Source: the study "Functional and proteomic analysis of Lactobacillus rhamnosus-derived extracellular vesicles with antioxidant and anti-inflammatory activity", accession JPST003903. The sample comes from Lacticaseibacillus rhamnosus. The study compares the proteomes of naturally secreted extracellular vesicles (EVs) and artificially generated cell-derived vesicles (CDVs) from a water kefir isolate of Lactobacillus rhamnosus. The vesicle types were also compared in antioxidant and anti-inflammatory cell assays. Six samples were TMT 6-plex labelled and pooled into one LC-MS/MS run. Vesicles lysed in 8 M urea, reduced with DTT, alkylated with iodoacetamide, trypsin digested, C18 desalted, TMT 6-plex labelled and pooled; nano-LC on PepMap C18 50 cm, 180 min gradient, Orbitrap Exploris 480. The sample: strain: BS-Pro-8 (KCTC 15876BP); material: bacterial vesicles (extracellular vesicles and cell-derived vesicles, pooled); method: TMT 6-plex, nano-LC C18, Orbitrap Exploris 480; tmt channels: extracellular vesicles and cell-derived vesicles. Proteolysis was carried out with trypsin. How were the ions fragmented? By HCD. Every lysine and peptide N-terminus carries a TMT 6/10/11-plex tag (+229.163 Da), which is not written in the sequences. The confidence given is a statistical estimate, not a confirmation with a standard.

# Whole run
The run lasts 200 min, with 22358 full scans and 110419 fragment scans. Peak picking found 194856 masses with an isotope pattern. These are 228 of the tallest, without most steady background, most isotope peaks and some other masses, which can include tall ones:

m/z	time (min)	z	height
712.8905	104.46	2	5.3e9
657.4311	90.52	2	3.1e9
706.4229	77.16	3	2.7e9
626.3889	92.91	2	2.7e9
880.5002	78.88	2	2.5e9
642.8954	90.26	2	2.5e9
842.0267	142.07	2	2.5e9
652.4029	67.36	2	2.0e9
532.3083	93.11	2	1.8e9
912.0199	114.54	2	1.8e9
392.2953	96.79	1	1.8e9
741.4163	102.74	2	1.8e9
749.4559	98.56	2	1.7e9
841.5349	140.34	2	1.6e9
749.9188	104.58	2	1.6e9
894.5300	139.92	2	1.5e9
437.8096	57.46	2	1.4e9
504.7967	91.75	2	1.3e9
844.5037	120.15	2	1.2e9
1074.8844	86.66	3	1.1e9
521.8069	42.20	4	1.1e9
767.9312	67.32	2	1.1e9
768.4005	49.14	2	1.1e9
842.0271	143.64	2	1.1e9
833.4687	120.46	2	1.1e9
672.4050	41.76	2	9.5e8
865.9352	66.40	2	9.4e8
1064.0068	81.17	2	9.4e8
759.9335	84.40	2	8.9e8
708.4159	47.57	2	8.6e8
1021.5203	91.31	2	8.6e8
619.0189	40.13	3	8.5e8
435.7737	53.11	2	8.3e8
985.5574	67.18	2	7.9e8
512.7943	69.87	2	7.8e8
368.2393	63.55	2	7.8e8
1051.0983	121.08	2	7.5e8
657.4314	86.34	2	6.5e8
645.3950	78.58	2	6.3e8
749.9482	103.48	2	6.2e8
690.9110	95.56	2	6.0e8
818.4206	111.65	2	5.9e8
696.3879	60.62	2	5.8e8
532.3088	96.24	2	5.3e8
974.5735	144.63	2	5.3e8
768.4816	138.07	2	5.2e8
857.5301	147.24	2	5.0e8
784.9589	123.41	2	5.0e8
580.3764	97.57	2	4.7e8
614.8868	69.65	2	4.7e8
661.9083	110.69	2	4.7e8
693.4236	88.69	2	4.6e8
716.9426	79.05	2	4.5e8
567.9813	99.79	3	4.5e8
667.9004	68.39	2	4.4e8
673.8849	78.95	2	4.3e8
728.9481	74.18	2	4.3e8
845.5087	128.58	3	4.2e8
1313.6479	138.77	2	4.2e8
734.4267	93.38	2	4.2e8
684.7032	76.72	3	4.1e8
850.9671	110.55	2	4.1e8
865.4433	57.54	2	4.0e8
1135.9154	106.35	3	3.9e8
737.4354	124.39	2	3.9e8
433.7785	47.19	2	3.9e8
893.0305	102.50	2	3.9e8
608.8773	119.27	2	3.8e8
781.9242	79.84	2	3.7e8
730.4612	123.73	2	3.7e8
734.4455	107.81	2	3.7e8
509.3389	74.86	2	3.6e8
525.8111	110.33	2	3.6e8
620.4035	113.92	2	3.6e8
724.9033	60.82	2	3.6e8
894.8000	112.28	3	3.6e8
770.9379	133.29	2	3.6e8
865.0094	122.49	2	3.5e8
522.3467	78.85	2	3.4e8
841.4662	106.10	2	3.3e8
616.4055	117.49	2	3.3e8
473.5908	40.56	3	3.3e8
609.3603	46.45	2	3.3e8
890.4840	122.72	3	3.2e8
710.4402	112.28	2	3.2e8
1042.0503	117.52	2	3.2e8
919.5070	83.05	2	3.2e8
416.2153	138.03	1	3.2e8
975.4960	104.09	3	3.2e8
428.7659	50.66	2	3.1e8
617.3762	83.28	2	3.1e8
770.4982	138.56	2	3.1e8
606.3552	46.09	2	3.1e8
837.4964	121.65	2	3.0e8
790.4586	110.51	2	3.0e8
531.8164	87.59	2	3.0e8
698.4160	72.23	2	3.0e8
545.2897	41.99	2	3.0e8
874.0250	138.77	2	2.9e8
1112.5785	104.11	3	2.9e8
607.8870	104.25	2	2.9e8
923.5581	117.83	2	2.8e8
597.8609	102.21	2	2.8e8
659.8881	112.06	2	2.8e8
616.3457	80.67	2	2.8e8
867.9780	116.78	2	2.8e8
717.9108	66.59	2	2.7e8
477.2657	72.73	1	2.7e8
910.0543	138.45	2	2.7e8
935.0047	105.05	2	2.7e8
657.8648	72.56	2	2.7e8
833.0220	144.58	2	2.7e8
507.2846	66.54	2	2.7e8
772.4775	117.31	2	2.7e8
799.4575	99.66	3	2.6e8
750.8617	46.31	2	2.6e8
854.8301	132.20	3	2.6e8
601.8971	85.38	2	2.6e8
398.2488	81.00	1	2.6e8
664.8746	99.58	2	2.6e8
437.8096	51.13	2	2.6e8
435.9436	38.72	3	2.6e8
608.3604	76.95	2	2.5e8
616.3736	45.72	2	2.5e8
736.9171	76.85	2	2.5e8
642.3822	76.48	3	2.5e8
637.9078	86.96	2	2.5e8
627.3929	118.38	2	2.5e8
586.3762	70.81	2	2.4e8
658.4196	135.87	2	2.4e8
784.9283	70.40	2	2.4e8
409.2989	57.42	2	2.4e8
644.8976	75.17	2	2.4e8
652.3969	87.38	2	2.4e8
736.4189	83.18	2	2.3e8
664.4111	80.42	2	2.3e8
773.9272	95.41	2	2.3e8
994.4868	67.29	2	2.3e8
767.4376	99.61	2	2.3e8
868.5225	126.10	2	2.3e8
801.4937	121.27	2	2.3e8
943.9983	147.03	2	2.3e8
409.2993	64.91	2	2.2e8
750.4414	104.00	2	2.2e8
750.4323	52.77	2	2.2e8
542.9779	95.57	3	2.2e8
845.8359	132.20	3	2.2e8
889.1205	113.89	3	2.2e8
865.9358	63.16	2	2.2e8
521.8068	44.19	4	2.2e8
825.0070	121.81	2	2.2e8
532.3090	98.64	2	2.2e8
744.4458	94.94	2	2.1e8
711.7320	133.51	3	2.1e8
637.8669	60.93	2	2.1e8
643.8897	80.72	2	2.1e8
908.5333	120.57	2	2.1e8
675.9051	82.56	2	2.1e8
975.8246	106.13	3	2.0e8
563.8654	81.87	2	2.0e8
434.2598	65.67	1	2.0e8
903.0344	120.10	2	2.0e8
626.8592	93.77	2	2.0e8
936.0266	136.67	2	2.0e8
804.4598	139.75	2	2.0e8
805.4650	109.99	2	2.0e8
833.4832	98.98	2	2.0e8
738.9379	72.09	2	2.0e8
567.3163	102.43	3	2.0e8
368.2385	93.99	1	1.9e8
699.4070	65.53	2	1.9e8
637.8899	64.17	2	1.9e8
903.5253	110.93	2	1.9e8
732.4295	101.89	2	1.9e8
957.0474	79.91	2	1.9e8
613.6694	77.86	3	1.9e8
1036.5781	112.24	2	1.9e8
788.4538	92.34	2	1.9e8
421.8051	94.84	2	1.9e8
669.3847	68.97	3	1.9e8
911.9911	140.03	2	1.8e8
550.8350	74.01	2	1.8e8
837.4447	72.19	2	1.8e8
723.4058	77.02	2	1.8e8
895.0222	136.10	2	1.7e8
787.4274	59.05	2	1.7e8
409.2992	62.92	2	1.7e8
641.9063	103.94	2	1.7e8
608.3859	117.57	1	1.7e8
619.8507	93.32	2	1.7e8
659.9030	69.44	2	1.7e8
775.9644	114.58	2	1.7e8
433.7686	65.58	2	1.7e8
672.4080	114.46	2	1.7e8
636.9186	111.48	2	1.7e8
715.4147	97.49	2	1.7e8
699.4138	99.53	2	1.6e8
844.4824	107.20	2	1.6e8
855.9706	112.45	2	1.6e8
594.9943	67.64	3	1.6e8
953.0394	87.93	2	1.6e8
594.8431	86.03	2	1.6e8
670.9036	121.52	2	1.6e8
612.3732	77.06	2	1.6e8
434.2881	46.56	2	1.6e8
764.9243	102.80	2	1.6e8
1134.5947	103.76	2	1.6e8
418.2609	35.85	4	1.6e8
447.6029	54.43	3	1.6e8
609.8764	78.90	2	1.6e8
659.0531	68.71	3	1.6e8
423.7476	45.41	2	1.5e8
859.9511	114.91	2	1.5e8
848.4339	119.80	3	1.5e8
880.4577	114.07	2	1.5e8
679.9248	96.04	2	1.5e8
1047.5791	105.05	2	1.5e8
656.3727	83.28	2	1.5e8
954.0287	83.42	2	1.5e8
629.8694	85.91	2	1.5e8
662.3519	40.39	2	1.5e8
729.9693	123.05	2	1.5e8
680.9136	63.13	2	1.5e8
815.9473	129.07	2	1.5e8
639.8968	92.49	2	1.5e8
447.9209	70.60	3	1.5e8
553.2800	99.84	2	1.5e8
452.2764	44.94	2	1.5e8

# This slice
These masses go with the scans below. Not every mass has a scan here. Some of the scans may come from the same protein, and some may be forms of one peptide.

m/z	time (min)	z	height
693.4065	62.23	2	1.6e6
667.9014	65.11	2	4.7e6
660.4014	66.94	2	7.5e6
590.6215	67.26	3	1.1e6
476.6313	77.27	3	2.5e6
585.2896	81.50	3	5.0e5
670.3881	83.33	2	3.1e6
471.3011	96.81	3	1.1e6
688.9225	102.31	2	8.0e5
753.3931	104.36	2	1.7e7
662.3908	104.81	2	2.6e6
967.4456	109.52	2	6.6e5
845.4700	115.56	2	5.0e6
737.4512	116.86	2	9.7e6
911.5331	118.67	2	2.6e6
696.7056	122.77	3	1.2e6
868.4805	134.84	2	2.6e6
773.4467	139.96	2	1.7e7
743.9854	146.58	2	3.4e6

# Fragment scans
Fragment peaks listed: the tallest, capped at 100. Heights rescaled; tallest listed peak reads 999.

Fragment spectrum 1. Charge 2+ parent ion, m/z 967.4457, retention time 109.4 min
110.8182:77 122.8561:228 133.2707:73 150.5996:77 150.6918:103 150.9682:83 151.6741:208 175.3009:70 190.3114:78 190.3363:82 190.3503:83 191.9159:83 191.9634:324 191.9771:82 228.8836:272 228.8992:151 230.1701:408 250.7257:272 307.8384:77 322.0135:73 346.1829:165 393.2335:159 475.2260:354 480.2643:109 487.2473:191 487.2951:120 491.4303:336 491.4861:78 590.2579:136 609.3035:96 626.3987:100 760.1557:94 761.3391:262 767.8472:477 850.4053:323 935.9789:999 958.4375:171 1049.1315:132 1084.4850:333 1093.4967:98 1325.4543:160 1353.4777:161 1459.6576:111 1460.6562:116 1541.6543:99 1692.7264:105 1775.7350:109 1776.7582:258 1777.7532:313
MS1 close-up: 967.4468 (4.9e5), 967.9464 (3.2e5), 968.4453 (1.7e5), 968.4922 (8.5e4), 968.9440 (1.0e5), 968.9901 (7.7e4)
Peaks accounted for: 346.1829 = y(3)+ +NGR, 475.2260 = y(4)+ +E, 590.2579 = y(5)+ +D, 850.4053 = y(7)+ +FL, 1093.4967 = y(10)+ +GAD, 1541.6543 = y(14)+, 393.2335 = b(1)+ +Y, 480.2643 = b(2)+ +S, 609.3035 = b(3)+ +E, 1084.4850 = b(8)+, 1459.6576 = b(11)+ +FLD, 958.4375 = prec-H2O++, 230.1701 = cleaved tag, 1460.6562 = b(11)+ 13C
Likeliest peptide: YSETMGADFLDENGR
Probability correct: 0.99
Protein: Proline--tRNA ligase (proS, A0AB74ICK4)

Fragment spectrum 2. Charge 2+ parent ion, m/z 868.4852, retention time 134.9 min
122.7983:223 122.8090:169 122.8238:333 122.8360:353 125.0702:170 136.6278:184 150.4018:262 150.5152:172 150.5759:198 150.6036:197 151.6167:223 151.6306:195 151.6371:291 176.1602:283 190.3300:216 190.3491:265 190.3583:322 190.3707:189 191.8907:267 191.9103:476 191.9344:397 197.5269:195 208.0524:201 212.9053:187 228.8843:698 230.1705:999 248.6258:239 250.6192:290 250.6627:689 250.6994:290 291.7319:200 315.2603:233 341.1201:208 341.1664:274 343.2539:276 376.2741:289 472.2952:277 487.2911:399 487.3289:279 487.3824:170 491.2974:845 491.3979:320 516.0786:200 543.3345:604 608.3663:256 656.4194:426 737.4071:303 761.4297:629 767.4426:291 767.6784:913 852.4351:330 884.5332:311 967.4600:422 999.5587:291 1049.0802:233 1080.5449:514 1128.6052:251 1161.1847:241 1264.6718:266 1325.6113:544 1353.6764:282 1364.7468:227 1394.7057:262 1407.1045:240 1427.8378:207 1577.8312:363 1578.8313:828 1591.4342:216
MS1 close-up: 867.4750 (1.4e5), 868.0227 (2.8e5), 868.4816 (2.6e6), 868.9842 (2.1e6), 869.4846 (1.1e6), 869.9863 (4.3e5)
Peaks accounted for: 376.2741 = y(1)+ +K, 608.3663 = y(3)+ +MT, 737.4071 = y(4)+ +E, 852.4351 = y(5)+ +D, 967.4600 = y(6)+ +D, 1080.5449 = y(7)+ +I, 1264.6718 = y(9)+ +AI, 343.2539 = b(1)+ +I, 472.2952 = b(2)+ +E, 543.3345 = b(3)+ +A, 656.4194 = b(4)+ +I, 884.5332 = b(6)+ +ID, 999.5587 = b(7)+ +D, 1128.6052 = b(8)+ +E, 315.2603 = a(1)+, 230.1705 = cleaved tag
Likeliest peptide: IEAIIDDEMTK
Probability correct: 0.99
Protein: Proline--tRNA ligase (proS, A0AB74ICK4)

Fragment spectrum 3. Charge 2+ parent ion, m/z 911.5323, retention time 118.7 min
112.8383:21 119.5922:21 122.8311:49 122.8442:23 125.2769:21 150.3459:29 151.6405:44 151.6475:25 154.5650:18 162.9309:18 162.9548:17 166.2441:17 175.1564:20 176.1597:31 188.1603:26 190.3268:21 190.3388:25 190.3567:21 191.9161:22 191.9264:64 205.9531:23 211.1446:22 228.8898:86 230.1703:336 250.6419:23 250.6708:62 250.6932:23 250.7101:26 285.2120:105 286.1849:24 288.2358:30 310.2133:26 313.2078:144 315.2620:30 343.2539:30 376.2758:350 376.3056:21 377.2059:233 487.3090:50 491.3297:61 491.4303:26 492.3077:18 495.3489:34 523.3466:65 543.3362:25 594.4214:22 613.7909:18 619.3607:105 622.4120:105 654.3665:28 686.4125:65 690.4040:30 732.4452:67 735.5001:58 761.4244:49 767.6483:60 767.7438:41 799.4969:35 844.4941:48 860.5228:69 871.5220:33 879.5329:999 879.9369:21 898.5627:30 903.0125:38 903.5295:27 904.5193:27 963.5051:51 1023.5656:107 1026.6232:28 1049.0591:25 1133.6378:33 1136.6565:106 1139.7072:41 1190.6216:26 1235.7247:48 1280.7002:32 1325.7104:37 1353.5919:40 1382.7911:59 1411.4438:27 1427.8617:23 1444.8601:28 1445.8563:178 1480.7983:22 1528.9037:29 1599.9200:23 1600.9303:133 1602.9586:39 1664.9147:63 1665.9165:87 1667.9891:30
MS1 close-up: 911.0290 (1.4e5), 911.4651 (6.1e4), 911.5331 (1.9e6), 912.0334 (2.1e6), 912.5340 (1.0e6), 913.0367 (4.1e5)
Peaks accounted for: 376.2758 = y(1)+ +K, 619.3607 = y(3)+ +QD, 732.4452 = y(4)+ +I, 1023.5656 = y(6)+ +YQ, 1136.6565 = y(7)+ +L, 1235.7247 = y(8)+ +V, 1445.8563 = y(10)+ +PL, 377.2059 = b(1)+ +M[Oxidation], 686.4125 = b(4)+ +PLV, 799.4969 = b(5)+ +L, 1427.8617 = y(10)-H2O+, 523.3466 = b(3)-CH4SO+, 622.4120 = b(4)-CH4SO+, 735.5001 = b(5)-CH4SO+, 898.5627 = b(6)-CH4SO+, 1026.6232 = b(7)-CH4SO+, 1139.7072 = b(8)-CH4SO+, 1382.7911 = b(10)-CH4SO+, 879.5329 = prec-CH4SO++, 903.0125 = prec-NH3++, 310.2133 = internal PLV, 230.1703 = cleaved tag
Likeliest peptide: M[Oxidation]PLVLYQIQDK
Probability correct: 0.99
Protein: Proline--tRNA ligase (proS, A0AB74ICK4)
Looks chimeric with: IEAFTGDGAVSAVK, 2+, precursor 912.02. Ions: 543.3362 = b(3)+, 690.4040 = b(4)+, 963.5051 = b(7)+, 1133.6378 = y(10)+, 1190.6216 = b(10)+, 1280.7002 = y(11)+

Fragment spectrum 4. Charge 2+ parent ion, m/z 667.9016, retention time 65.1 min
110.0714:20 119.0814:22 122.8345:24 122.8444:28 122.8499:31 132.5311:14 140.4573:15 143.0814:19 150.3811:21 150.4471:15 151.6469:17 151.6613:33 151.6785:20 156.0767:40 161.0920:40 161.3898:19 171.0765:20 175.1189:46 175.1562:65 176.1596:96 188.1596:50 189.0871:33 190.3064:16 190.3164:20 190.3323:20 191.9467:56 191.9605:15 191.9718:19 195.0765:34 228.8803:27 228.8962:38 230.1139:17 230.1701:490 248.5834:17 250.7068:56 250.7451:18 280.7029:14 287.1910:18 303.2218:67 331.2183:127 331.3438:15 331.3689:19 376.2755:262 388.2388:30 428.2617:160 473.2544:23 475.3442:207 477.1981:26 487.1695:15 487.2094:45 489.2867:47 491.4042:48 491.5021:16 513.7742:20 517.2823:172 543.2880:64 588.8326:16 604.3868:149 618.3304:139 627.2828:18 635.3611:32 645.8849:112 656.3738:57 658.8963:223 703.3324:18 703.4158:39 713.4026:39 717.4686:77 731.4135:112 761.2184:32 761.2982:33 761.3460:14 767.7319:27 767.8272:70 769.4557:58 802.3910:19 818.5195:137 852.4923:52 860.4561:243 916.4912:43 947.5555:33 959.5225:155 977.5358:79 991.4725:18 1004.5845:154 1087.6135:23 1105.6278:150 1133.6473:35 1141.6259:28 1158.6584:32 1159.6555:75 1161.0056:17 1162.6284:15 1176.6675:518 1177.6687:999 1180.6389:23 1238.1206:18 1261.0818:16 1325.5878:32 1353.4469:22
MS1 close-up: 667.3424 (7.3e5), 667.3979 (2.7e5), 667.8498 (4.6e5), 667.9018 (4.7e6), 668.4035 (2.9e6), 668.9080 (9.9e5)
Peaks accounted for: 376.2755 = y(1)+ +K, 475.3442 = y(2)+ +V, 604.3868 = y(3)+ +E, 717.4686 = y(4)+ +I, 818.5195 = y(5)+ +T, 947.5555 = y(6)+ +E, 1004.5845 = y(7)+ +G, 331.2183 = b(1)+ +T, 388.2388 = b(2)+ +G, 517.2823 = b(3)+ +E, 618.3304 = b(4)+ +T, 731.4135 = b(5)+ +I, 860.4561 = b(6)+ +E, 959.5225 = b(7)+ +V, 713.4026 = b(5)-H2O+, 303.2218 = a(1)+, 489.2867 = a(3)+, 703.4158 = a(5)+, 658.8963 = prec-H2O++, 230.1701 = cleaved tag
Likeliest peptide: TGETIEVK
Probability correct: 0.99
Protein: Proline--tRNA ligase (proS, A0AB74ICK4)

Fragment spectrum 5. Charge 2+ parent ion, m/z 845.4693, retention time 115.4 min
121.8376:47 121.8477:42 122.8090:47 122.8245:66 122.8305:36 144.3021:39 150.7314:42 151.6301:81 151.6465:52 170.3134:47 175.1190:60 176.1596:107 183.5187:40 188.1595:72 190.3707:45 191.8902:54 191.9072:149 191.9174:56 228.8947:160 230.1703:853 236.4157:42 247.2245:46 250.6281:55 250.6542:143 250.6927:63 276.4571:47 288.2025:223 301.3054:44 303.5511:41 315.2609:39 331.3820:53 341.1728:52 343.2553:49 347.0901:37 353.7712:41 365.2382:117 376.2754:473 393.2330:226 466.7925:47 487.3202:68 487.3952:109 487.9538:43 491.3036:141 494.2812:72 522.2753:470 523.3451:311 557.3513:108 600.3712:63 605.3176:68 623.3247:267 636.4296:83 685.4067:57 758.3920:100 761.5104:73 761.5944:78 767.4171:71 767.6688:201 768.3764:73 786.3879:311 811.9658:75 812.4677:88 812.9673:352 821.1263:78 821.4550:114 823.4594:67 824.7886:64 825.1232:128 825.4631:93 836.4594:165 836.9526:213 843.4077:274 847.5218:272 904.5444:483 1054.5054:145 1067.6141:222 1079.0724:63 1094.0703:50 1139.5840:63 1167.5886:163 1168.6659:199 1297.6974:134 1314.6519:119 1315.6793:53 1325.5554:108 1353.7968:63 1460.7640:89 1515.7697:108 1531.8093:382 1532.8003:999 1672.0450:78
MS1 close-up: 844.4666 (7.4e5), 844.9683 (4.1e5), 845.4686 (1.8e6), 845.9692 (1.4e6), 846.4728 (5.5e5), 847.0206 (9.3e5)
Peaks accounted for: 376.2754 = y(1)+ +K, 523.3451 = y(2)+ +F, 636.4296 = y(3)+ +L, 847.5218 = y(5)+ +PN, 904.5444 = y(6)+ +G, 1067.6141 = y(7)+ +Y, 1168.6659 = y(8)+ +T, 1297.6974 = y(9)+ +E, 393.2330 = b(1)+ +Y, 522.2753 = b(2)+ +E, 623.3247 = b(3)+ +T, 786.3879 = b(4)+ +Y, 843.4077 = b(5)+ +G, 1054.5054 = b(7)+ +PN, 1167.5886 = b(8)+ +L, 1314.6519 = b(9)+ +F, 605.3176 = b(3)-H2O+, 768.3764 = b(4)-H2O+, 365.2382 = a(1)+, 494.2812 = a(2)+, 758.3920 = a(4)+, 836.4594 = prec-H2O++, 836.9526 = prec-NH3++, 230.1703 = cleaved tag
Likeliest peptide: YETYGPNLFK
Probability correct: 0.99
Protein: Proline--tRNA ligase (proS, A0AB74ICK4)

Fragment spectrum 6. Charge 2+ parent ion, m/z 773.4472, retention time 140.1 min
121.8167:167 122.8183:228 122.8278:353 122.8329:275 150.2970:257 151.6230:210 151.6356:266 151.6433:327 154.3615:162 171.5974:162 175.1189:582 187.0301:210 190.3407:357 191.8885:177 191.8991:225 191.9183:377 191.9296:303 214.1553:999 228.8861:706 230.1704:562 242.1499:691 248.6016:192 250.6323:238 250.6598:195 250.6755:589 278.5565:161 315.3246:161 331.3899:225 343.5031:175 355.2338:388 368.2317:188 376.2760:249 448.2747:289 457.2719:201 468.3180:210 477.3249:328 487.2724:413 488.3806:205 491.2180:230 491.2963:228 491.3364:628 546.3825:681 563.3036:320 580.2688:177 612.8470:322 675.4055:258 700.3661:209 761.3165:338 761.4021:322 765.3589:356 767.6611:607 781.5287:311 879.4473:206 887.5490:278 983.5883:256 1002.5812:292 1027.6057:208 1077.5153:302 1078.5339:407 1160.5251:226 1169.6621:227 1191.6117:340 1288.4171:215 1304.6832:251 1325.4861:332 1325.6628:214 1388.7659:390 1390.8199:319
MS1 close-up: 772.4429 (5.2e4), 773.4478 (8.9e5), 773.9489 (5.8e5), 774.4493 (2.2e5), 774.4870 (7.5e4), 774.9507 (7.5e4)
Peaks accounted for: 175.1189 = y(1)+ +R, 781.5287 = y(7)+, 983.5883 = y(9)+ +SD, 1169.6621 = y(11)+ +AD, 448.2747 = b(2)+ +FA, 563.3036 = b(3)+ +D, 765.3589 = b(5)+ +SD, 368.2317 = y(3)-NH3+, 230.1704 = cleaved tag
Likeliest peptide: FADSDLIGIPLR
Probability correct: 0.90
Protein: Proline--tRNA ligase (proS, A0AB74ICK4)

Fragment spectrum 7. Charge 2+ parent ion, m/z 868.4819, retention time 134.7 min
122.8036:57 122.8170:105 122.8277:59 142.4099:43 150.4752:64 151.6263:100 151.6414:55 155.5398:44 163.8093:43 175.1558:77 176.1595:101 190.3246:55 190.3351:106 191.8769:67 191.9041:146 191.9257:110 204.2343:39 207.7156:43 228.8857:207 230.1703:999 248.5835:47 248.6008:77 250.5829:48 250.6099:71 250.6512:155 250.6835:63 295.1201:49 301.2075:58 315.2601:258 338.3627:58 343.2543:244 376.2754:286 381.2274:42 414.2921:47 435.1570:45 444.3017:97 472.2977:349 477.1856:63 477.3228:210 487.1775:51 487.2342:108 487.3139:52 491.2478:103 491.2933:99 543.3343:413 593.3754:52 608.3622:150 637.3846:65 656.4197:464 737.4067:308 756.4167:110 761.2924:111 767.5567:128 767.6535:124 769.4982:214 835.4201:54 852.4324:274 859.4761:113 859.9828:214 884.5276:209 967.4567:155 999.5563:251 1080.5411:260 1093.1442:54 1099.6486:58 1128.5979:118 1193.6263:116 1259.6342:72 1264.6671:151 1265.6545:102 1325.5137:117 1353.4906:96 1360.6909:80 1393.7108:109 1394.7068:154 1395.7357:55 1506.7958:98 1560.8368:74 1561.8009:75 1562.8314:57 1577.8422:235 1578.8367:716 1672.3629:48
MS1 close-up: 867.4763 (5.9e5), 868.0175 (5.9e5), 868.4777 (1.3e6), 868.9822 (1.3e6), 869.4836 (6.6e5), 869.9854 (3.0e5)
The same precursor as scan 2 and at about the same time. Shared peaks include that scan's b(8)+, y(1)+, y(3)+, y(4)+, y(5)+, y(6)+, y(7)+ and y(9)+.
Peaks accounted for: 376.2754 = y(1)+ +K, 477.3228 = y(2)+ +T, 608.3622 = y(3)+ +M, 737.4067 = y(4)+ +E, 852.4324 = y(5)+ +D, 967.4567 = y(6)+ +D, 1080.5411 = y(7)+ +I, 1193.6263 = y(8)+ +I, 1264.6671 = y(9)+ +A, 1393.7108 = y(10)+ +E, 343.2543 = b(1)+ +I, 472.2977 = b(2)+ +E, 543.3343 = b(3)+ +A, 656.4197 = b(4)+ +I, 769.4982 = b(5)+ +I, 884.5276 = b(6)+ +D, 999.5563 = b(7)+ +D, 1128.5979 = b(8)+ +E, 1259.6342 = b(9)+ +M, 1360.6909 = b(10)+ +T, 315.2601 = a(1)+, 444.3017 = a(2)+, 859.4761 = prec-H2O++, 230.1703 = cleaved tag, 859.9828 = prec-H2O++ 13C, 1394.7068 = y(10)+ 13C
Likeliest peptide: IEAIIDDEMTK
Probability correct: 0.99
Protein: Proline--tRNA ligase (proS, A0AB74ICK4)

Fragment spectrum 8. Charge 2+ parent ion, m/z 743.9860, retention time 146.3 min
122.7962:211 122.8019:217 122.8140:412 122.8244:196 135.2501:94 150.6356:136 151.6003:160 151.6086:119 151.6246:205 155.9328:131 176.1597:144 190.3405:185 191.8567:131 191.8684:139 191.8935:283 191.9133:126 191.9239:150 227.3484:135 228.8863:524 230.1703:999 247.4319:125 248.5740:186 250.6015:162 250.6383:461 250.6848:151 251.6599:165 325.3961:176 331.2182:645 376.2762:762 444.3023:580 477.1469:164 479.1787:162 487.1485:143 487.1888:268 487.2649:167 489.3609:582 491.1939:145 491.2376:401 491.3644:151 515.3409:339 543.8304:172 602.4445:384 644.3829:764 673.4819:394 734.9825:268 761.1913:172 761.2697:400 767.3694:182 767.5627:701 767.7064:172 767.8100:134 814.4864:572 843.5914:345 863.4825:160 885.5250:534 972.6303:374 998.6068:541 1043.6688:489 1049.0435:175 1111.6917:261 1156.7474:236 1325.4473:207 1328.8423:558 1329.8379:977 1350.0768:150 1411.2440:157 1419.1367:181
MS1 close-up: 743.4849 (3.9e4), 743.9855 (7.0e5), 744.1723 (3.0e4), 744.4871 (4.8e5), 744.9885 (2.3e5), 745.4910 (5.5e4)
Peaks accounted for: 376.2762 = y(1)+ +K, 489.3609 = y(2)+ +L, 602.4445 = y(3)+ +L, 673.4819 = y(4)+ +A, 843.5914 = y(6)+ +VA, 972.6303 = y(7)+ +E, 1043.6688 = y(8)+ +A, 1156.7474 = y(9)+ +I, 331.2182 = b(1)+ +T, 444.3023 = b(2)+ +I, 515.3409 = b(3)+ +A, 644.3829 = b(4)+ +E, 814.4864 = b(6)+ +VA, 885.5250 = b(7)+ +A, 998.6068 = b(8)+ +L, 1111.6917 = b(9)+ +L, 734.9825 = prec-H2O++, 230.1703 = cleaved tag
Likeliest peptide: TIAEVAALLK
Probability correct: 0.99
Protein: Proline--tRNA ligase (proS, A0AB74ICK4)

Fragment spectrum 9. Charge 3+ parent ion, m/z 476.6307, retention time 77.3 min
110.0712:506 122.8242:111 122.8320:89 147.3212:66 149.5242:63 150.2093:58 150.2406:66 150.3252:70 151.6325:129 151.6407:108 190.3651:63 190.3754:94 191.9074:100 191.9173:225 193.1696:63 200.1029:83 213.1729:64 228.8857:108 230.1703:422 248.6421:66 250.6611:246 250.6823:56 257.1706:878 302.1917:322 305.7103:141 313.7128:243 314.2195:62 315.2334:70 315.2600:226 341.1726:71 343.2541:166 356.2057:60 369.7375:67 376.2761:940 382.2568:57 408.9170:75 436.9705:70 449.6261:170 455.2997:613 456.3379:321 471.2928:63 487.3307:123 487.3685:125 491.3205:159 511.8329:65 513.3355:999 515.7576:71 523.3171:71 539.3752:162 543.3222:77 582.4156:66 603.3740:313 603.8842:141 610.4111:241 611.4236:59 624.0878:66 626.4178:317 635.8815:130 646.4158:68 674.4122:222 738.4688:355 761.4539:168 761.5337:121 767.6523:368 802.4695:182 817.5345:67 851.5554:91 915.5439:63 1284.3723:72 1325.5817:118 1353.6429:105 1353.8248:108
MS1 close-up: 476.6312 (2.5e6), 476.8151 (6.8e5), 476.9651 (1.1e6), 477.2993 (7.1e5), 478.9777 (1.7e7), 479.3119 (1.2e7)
Peaks accounted for: 376.2761 = y(1)+ +K, 513.3355 = y(2)+ +H, 257.1706 = y(2)++, 626.4178 = y(3)+ +L, 313.7128 = y(3)++, 543.3222 = y(7)++, 343.2541 = b(1)+ +I, 456.3379 = b(2)+ +L, 603.3740 = b(3)+ +M[Oxidation], 674.4122 = b(4)+ +A, 802.4695 = b(5)+ +Q, 539.3752 = b(3)-CH4SO+, 610.4111 = b(4)-CH4SO+, 738.4688 = b(5)-CH4SO+, 851.5554 = b(6)-CH4SO+, 315.2600 = a(1)+, 646.4158 = a(4)+, 455.2997 = prec-CH4SO+++, 200.1029 = internal AQ, 110.0712 = immonium H, 230.1703 = cleaved tag
Likeliest peptide: ILM[Oxidation]AQLHK
Probability correct: 0.99
Protein: Proline--tRNA ligase (proS, A0AB74ICK4)

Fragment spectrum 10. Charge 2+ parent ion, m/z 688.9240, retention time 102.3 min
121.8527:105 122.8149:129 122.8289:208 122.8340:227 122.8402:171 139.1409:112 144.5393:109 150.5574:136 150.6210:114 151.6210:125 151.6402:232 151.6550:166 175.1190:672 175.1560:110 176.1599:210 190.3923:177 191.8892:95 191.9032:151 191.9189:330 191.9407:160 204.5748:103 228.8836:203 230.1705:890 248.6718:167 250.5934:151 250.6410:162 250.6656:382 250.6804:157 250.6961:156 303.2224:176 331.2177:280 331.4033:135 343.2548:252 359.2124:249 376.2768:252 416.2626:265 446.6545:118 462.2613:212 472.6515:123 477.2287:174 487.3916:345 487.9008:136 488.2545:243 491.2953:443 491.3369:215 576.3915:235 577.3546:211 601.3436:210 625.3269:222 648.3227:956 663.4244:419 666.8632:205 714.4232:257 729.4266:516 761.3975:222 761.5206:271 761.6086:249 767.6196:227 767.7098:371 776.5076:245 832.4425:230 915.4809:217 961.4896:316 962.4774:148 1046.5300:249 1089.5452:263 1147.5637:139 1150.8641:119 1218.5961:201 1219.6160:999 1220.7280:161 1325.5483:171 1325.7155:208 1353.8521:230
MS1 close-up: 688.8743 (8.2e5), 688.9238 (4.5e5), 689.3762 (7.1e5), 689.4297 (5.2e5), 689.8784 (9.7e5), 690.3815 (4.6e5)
Peaks accounted for: 376.2768 = y(1)+ +K, 576.3915 = y(3)+ +SI, 663.4244 = y(4)+ +S, 776.5076 = y(5)+ +I, 359.2124 = b(1)+ +E, 488.2545 = b(2)+ +E, 601.3436 = b(3)+ +L, 714.4232 = b(4)+ +I, 331.2177 = a(1)+, 230.1705 = cleaved tag
Likeliest peptide: EELISSIK
Probability correct: 0.90
Protein: Proline--tRNA ligase (proS, A0AB74ICK4)
Looks chimeric with: TMADLAEQIR, 2+, precursor 688.87. Ions: 175.1190 = y(1)+, 416.2626 = y(3)+, 462.2613 = b(2)+, 648.3227 = b(4)+, 729.4266 = y(6)+, 832.4425 = b(6)+, 961.4896 = b(7)+, 1046.5300 = y(9)+, 1089.5452 = b(8)+

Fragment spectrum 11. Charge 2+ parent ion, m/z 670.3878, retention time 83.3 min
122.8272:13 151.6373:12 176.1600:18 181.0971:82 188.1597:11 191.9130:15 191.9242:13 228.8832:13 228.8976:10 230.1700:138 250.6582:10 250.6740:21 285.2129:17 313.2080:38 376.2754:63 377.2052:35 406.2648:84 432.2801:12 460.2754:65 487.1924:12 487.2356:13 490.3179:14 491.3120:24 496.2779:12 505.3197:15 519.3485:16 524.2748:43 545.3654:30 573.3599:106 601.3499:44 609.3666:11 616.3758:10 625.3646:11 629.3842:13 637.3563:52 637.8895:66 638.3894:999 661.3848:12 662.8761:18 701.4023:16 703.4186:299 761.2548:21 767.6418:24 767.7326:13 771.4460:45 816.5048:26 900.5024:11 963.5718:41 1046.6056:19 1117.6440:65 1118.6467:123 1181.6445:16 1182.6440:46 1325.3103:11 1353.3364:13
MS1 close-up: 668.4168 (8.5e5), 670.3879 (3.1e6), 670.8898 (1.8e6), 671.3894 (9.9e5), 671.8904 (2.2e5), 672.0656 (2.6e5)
Peaks accounted for: 376.2754 = y(1)+ +K, 505.3197 = y(2)+ +E, 703.4186 = y(4)+ +PT, 816.5048 = y(5)+ +I, 963.5718 = y(6)+ +F, 377.2052 = b(1)+ +M[Oxidation], 524.2748 = b(2)+ +F, 637.3563 = b(3)+ +I, 460.2754 = b(2)-CH4SO+, 573.3599 = b(3)-CH4SO+, 900.5024 = b(6)-CH4SO+, 496.2779 = a(2)+, 609.3666 = a(3)+, 638.3894 = prec-CH4SO++, 661.3848 = prec-H2O++, 230.1700 = cleaved tag
Likeliest peptide: M[Oxidation]FIPTEK
Probability correct: 0.99
Protein: Proline--tRNA ligase (proS, A0AB74ICK4)

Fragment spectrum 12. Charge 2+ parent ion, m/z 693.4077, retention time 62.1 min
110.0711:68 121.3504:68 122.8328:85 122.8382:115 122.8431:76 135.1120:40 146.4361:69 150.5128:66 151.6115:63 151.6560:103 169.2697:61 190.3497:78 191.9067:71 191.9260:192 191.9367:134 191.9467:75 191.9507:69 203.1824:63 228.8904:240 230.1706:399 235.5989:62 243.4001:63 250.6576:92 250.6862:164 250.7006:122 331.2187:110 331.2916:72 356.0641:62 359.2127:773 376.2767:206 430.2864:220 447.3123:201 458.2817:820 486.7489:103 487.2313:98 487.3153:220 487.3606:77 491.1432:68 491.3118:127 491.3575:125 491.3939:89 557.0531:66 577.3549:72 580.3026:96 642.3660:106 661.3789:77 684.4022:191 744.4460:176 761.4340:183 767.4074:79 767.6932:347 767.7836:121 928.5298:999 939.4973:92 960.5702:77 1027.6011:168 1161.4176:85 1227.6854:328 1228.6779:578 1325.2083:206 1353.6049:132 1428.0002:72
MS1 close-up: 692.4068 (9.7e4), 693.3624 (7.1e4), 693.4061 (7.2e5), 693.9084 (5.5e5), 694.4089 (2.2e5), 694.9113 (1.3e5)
Peaks accounted for: 376.2767 = y(1)+ +K, 447.3123 = y(2)+ +A, 744.4460 = y(5)+ +PAE, 928.5298 = y(7)+ +PS, 1027.6011 = y(8)+ +V, 359.2127 = b(1)+ +E, 458.2817 = b(2)+ +V, 642.3660 = b(4)+ +PS, 939.4973 = b(7)+ +PAE, 331.2187 = a(1)+, 430.2864 = a(2)+, 684.4022 = prec-H2O++, 230.1706 = cleaved tag
Likeliest peptide: EVPSPAEAK
Probability correct: 0.98
Protein: Proline--tRNA ligase (proS, A0AB74ICK4)

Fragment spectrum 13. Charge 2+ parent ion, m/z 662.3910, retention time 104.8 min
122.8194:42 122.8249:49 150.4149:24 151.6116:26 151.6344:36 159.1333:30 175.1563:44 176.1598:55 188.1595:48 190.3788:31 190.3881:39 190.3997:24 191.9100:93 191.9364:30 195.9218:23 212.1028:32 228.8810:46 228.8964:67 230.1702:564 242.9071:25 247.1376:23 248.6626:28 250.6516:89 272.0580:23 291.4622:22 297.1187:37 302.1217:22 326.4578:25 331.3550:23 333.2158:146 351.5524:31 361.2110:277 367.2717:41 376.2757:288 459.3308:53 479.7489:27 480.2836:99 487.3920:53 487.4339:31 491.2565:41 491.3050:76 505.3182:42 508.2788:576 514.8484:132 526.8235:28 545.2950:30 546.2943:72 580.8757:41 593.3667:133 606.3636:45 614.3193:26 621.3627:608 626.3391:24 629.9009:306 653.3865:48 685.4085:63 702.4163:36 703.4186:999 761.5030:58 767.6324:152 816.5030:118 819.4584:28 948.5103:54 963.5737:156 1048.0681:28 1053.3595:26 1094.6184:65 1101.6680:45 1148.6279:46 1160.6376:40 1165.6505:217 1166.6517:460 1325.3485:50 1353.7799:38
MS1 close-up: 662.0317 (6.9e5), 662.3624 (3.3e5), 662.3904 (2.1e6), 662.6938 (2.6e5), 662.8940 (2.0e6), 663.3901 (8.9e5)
Relative to scan 11, the neutral mass is about 15.99 Da lighter. Shared peaks include that scan's y(1)+, y(2)+, y(4)+, y(5)+ and y(6)+. Moved by the same mass: scan 11's b(1)+ to 361.2110, b(2)+ to 508.2788, b(3)+ to 621.3627.
Peaks accounted for: 376.2757 = y(1)+ +K, 505.3182 = y(2)+ +E, 606.3636 = y(3)+ +T, 703.4186 = y(4)+ +P, 816.5030 = y(5)+ +I, 963.5737 = y(6)+ +F, 361.2110 = b(1)+ +M, 508.2788 = b(2)+ +F, 621.3627 = b(3)+ +I, 819.4584 = b(5)+ +PT, 948.5103 = b(6)+ +E, 685.4085 = y(4)-H2O+, 333.2158 = a(1)+, 480.2836 = a(2)+, 593.3667 = a(3)+, 653.3865 = prec-H2O++, 230.1702 = cleaved tag
Likeliest peptide: MFIPTEK
Probability correct: 0.99
Protein: Proline--tRNA ligase (proS, A0AB74ICK4)

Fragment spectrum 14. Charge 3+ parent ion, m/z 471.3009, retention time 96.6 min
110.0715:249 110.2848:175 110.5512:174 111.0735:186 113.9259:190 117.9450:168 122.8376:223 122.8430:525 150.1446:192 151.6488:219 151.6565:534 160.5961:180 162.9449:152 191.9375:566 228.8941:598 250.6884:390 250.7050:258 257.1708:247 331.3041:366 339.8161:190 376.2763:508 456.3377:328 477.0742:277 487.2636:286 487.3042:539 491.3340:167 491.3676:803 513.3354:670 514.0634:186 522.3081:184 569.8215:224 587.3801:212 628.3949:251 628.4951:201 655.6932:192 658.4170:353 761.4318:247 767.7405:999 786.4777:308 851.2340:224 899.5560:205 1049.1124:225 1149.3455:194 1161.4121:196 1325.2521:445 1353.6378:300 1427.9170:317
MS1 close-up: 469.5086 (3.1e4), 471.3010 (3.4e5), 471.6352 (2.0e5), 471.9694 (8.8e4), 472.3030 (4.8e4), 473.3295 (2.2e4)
Compared with scan 9, this peptide measures about 15.99 Da lighter. Recurring here: scan 9's b(2)+, y(1)+, y(2)+ and y(2)++. Moved by the same mass: that scan's b(3)+ to 587.3801, b(4)+ to 658.4170, b(5)+ to 786.4777.
Peaks accounted for: 376.2763 = y(1)+ +K, 513.3354 = y(2)+ +H, 257.1708 = y(2)++, 456.3377 = b(2)+ +IL, 587.3801 = b(3)+ +M, 658.4170 = b(4)+ +A, 786.4777 = b(5)+ +Q, 899.5560 = b(6)+ +L, 110.0715 = immonium H
Likeliest peptide: ILMAQLHK
Probability correct: 0.99
Protein: Proline--tRNA ligase (proS, A0AB74ICK4)

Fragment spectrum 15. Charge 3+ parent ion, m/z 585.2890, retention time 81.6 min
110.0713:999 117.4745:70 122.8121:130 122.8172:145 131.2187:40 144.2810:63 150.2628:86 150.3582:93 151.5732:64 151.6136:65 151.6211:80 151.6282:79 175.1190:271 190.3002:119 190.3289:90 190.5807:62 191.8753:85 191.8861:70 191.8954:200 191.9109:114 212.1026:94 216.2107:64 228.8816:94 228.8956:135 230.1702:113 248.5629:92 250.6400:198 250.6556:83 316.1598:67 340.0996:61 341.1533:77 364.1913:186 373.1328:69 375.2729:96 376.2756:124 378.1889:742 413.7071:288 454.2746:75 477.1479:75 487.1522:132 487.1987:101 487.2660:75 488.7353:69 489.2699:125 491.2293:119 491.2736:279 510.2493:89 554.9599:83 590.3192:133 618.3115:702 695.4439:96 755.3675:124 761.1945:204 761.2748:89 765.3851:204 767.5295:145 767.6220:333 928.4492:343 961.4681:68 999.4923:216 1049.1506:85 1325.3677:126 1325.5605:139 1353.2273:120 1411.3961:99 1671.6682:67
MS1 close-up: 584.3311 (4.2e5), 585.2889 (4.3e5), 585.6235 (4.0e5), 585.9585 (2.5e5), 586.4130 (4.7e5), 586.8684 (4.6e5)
Peaks accounted for: 175.1190 = y(1)+ +R, 765.3851 = y(6)+, 928.4492 = y(7)+ +Y, 999.4923 = y(8)+ +A, 489.2699 = b(2)+ +QM, 618.3115 = b(3)+ +E, 755.3675 = b(4)+ +H, 378.1889 = b(4)++, 413.7071 = b(5)++ +A, 590.3192 = a(3)+, 110.0713 = immonium H, 230.1702 = cleaved tag
Likeliest peptide: QMEHAYTNIFDR
Probability correct: 0.99
Protein: Proline--tRNA ligase (proS, A0AB74ICK4)

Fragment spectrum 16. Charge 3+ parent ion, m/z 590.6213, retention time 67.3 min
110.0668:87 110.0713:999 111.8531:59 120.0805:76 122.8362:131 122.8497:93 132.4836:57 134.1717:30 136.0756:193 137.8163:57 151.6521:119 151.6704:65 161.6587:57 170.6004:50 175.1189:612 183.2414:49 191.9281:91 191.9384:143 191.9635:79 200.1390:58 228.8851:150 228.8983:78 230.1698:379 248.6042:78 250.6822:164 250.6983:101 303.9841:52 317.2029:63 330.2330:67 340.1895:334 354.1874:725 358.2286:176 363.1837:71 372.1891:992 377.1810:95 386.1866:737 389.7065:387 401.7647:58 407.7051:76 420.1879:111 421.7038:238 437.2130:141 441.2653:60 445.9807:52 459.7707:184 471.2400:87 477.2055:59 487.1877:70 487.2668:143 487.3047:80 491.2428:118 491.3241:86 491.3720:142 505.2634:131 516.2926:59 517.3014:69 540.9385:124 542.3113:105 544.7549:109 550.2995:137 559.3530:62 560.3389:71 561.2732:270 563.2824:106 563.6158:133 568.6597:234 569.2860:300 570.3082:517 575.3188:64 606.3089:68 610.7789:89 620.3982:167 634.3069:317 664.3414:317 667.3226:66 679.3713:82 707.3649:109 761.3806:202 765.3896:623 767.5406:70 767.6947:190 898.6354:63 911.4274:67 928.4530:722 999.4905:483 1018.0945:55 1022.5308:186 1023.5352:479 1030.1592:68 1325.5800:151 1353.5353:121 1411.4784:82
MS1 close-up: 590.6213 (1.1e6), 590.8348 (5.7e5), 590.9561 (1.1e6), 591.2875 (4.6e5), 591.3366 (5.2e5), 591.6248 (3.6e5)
Against scan 15, the neutral mass is about 16.00 Da heavier. The peaks in common include scan 15's y(1)+, y(6)+, y(7)+ and y(8)+. Shifted by that mass, divided by the ion's charge: that scan's b(2)+ to 505.2634, b(3)+ to 634.3069, b(4)++ to 386.1866, b(5)++ to 421.7038.
Peaks accounted for: 175.1189 = y(1)+ +R, 437.2130 = y(3)+ +FD, 550.2995 = y(4)+ +I, 664.3414 = y(5)+ +N, 765.3896 = y(6)+ +T, 928.4530 = y(7)+ +Y, 999.4905 = y(8)+ +A, 358.2286 = b(1)+ +Q, 505.2634 = b(2)+ +M[Oxidation], 634.3069 = b(3)+ +E, 386.1866 = b(4)++ +H, 421.7038 = b(5)++ +A, 610.7789 = b(8)++ +YTN, 667.3226 = b(9)++ +I, 420.1879 = y(3)-NH3+, 911.4274 = y(7)-NH3+, 491.2428 = y(8)-H2O++, 441.2653 = b(2)-CH4SO+, 570.3082 = b(3)-CH4SO+, 707.3649 = b(4)-CH4SO+, 377.1810 = b(4)-H2O++, 544.7549 = b(7)-H2O++, 330.2330 = a(1)+, 606.3089 = a(3)+, 569.2860 = prec-CH4SO+++, 110.0713 = immonium H, 120.0805 = immonium F, 136.0756 = immonium Y, 230.1698 = cleaved tag
Likeliest peptide: QM[Oxidation]EHAYTNIFDR
Probability correct: 0.99
Protein: Proline--tRNA ligase (proS, A0AB74ICK4)

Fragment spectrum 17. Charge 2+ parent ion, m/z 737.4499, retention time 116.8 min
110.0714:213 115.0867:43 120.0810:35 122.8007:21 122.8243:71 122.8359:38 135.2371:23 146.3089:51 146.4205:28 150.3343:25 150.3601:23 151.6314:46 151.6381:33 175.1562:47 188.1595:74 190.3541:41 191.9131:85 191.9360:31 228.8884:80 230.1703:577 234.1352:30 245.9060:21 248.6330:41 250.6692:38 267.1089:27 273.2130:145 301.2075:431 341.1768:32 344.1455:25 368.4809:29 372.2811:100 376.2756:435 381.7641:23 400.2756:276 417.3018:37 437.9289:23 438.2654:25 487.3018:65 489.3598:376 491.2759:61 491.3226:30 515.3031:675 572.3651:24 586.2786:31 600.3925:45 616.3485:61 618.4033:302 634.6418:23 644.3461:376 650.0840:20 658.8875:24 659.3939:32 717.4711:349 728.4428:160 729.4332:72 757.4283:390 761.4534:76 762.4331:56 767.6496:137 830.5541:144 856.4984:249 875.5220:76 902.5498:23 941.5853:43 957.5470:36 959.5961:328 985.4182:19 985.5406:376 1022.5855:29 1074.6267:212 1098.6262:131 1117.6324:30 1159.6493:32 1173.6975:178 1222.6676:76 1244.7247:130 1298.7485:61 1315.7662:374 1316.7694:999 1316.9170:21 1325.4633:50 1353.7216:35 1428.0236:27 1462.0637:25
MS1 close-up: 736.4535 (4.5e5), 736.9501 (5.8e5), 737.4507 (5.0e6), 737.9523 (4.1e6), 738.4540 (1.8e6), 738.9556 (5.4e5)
Peaks accounted for: 376.2756 = y(1)+ +K, 489.3598 = y(2)+ +L, 618.4033 = y(3)+ +E, 717.4711 = y(4)+ +V, 830.5541 = y(5)+ +I, 959.5961 = y(6)+ +E, 1074.6267 = y(7)+ +D, 1173.6975 = y(8)+ +V, 301.2075 = b(1)+ +A, 400.2756 = b(2)+ +V, 515.3031 = b(3)+ +D, 644.3461 = b(4)+ +E, 757.4283 = b(5)+ +I, 856.4984 = b(6)+ +V, 985.5406 = b(7)+ +E, 1098.6262 = b(8)+ +L, 600.3925 = y(3)-H2O+, 941.5853 = y(6)-H2O+, 273.2130 = a(1)+, 372.2811 = a(2)+, 616.3485 = a(4)+, 729.4332 = a(5)+, 957.5470 = a(7)+, 728.4428 = prec-H2O++, 344.1455 = internal VDE, 230.1703 = cleaved tag
Likeliest peptide: AVDEIVELK
Probability correct: 0.99
Protein: Proline--tRNA ligase (proS, A0AB74ICK4)

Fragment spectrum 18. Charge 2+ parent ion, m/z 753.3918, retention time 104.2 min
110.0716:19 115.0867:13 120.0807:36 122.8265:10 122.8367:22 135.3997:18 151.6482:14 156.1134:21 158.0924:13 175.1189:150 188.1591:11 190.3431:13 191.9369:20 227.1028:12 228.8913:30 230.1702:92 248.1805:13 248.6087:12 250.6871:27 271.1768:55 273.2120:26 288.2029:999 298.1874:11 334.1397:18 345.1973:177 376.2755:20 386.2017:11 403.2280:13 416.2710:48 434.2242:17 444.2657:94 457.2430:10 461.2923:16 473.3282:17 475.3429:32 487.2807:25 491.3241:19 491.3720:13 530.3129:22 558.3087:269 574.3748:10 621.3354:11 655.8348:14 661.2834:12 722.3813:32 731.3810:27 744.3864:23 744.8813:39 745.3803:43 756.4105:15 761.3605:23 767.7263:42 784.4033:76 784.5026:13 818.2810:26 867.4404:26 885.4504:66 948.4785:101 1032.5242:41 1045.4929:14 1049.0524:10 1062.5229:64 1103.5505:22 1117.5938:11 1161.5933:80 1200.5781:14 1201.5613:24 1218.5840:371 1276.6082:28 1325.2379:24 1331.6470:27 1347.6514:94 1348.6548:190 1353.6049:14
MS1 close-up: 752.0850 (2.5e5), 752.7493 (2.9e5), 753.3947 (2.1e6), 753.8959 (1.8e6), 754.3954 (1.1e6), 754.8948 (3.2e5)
Peaks accounted for: 175.1189 = y(1)+ +R, 288.2029 = y(2)+ +I, 403.2280 = y(3)+ +D, 621.3354 = y(5)+ +FA, 722.3813 = y(6)+ +T, 948.4785 = y(8)+ +PE, 1062.5229 = y(9)+ +N, 1161.5933 = y(10)+ +V, 345.1973 = b(1)+ +D, 444.2657 = b(2)+ +V, 558.3087 = b(3)+ +N, 784.4033 = b(5)+ +PE, 885.4504 = b(6)+ +T, 1032.5242 = b(7)+ +F, 1103.5505 = b(8)+ +A, 1218.5840 = b(9)+ +D, 158.0924 = y(1)-NH3+, 271.1768 = y(2)-NH3+, 386.2017 = y(3)-NH3+, 457.2430 = y(4)-NH3+, 1045.4929 = y(9)-NH3+, 867.4404 = b(6)-H2O+, 1200.5781 = b(9)-H2O+, 1201.5613 = b(9)-NH3+, 416.2710 = a(2)+, 530.3129 = a(3)+, 756.4105 = a(5)+, 744.3864 = prec-H2O++, 744.8813 = prec-NH3++, 227.1028 = internal PE, 334.1397 = internal FAD, 661.2834 = internal PETFAD, 120.0807 = immonium F, 230.1702 = cleaved tag, 745.3803 = prec-NH3++ 13C
Likeliest peptide: DVNPETFADIR
Probability correct: 0.99
Protein: Proline--tRNA ligase (proS, A0AB74ICK4)

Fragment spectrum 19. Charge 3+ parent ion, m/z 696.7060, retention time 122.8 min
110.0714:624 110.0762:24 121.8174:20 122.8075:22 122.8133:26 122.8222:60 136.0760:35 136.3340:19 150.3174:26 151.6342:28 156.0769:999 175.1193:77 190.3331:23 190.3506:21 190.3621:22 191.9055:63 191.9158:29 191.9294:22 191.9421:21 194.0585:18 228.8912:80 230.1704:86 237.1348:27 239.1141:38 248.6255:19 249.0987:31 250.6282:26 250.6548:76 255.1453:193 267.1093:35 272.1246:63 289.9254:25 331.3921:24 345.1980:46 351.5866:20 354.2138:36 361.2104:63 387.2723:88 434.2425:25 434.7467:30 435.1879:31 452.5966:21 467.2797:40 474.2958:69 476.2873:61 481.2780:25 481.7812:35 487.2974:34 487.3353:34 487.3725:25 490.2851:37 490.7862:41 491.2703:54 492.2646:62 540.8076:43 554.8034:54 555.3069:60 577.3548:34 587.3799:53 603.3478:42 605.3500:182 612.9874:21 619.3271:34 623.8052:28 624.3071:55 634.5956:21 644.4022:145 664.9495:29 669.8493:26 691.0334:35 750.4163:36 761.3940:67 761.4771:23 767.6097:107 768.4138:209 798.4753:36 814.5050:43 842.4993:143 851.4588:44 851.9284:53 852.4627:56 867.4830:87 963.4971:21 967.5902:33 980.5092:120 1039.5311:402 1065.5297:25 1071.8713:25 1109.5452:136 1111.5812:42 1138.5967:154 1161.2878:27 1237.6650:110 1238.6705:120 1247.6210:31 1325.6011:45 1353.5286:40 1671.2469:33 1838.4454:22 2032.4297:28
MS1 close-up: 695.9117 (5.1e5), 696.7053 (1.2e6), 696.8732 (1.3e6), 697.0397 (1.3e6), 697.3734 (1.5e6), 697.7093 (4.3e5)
Peaks accounted for: 175.1193 = y(1)+ +R, 387.2723 = y(3)+ +LV, 603.3478 = y(5)+ +TD, 750.4163 = y(6)+ +F, 851.4588 = y(7)+ +T, 980.5092 = y(8)+ +E, 1109.5452 = y(9)+ +E, 623.8052 = y(10)++ +H, 361.2104 = b(1)+ +M, 474.2958 = b(2)+ +I, 587.3799 = b(3)+ +L, 644.4022 = b(4)+ +G, 842.4993 = b(6)+ +PT, 490.2851 = b(7)++ +H, 554.8034 = b(8)++ +E, 619.3271 = b(9)++ +E, 669.8493 = b(10)++ +T, 481.2780 = b(7)-H2O++, 814.5050 = a(6)+, 691.0334 = prec-NH3+++, 110.0714 = immonium H, 230.1704 = cleaved tag, 490.7862 = b(7)++ 13C, 555.3069 = b(8)++ 13C
Likeliest peptide: MILGPTHEETFTDLVR
Probability correct: 0.99
Protein: Proline--tRNA ligase (proS, A0AB74ICK4)

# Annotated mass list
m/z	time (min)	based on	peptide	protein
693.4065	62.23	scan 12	EVPSPAEAK	proS
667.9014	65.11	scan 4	TGETIEVK	proS
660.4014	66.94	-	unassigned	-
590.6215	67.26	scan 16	QM[Oxidation]EHAYTNIFDR	proS
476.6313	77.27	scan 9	ILM[Oxidation]AQLHK	proS
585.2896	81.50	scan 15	QMEHAYTNIFDR	proS
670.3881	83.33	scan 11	M[Oxidation]FIPTEK	proS
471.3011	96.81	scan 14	ILMAQLHK	proS
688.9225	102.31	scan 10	EELISSIK	proS
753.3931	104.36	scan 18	DVNPETFADIR	proS
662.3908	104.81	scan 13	MFIPTEK	proS
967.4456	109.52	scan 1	YSETMGADFLDENGR	proS
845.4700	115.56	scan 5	YETYGPNLFK	proS
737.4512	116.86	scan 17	AVDEIVELK	proS
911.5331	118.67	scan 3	M[Oxidation]PLVLYQIQDK	proS
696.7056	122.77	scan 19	MILGPTHEETFTDLVR	proS
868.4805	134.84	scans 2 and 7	IEAIIDDEMTK	proS
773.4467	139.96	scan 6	FADSDLIGIPLR	proS
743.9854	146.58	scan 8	TIAEVAALLK	proS

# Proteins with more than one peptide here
- Scans 1, 2, 3, 4, 5, 6, 7, 8, 9, 10, 11, 12, 13, 14, 15, 16, 17, 18 and 19: 15 peptides of Proline--tRNA ligase (proS, A0AB74ICK4). These scans cover residues 6-21, 53-63, 86-95, 104-119, 128-138, 176-187, 262-271, 375-385, 418-432, 516-527, 534-542, 546-553 and 555-570 of its 576 residues.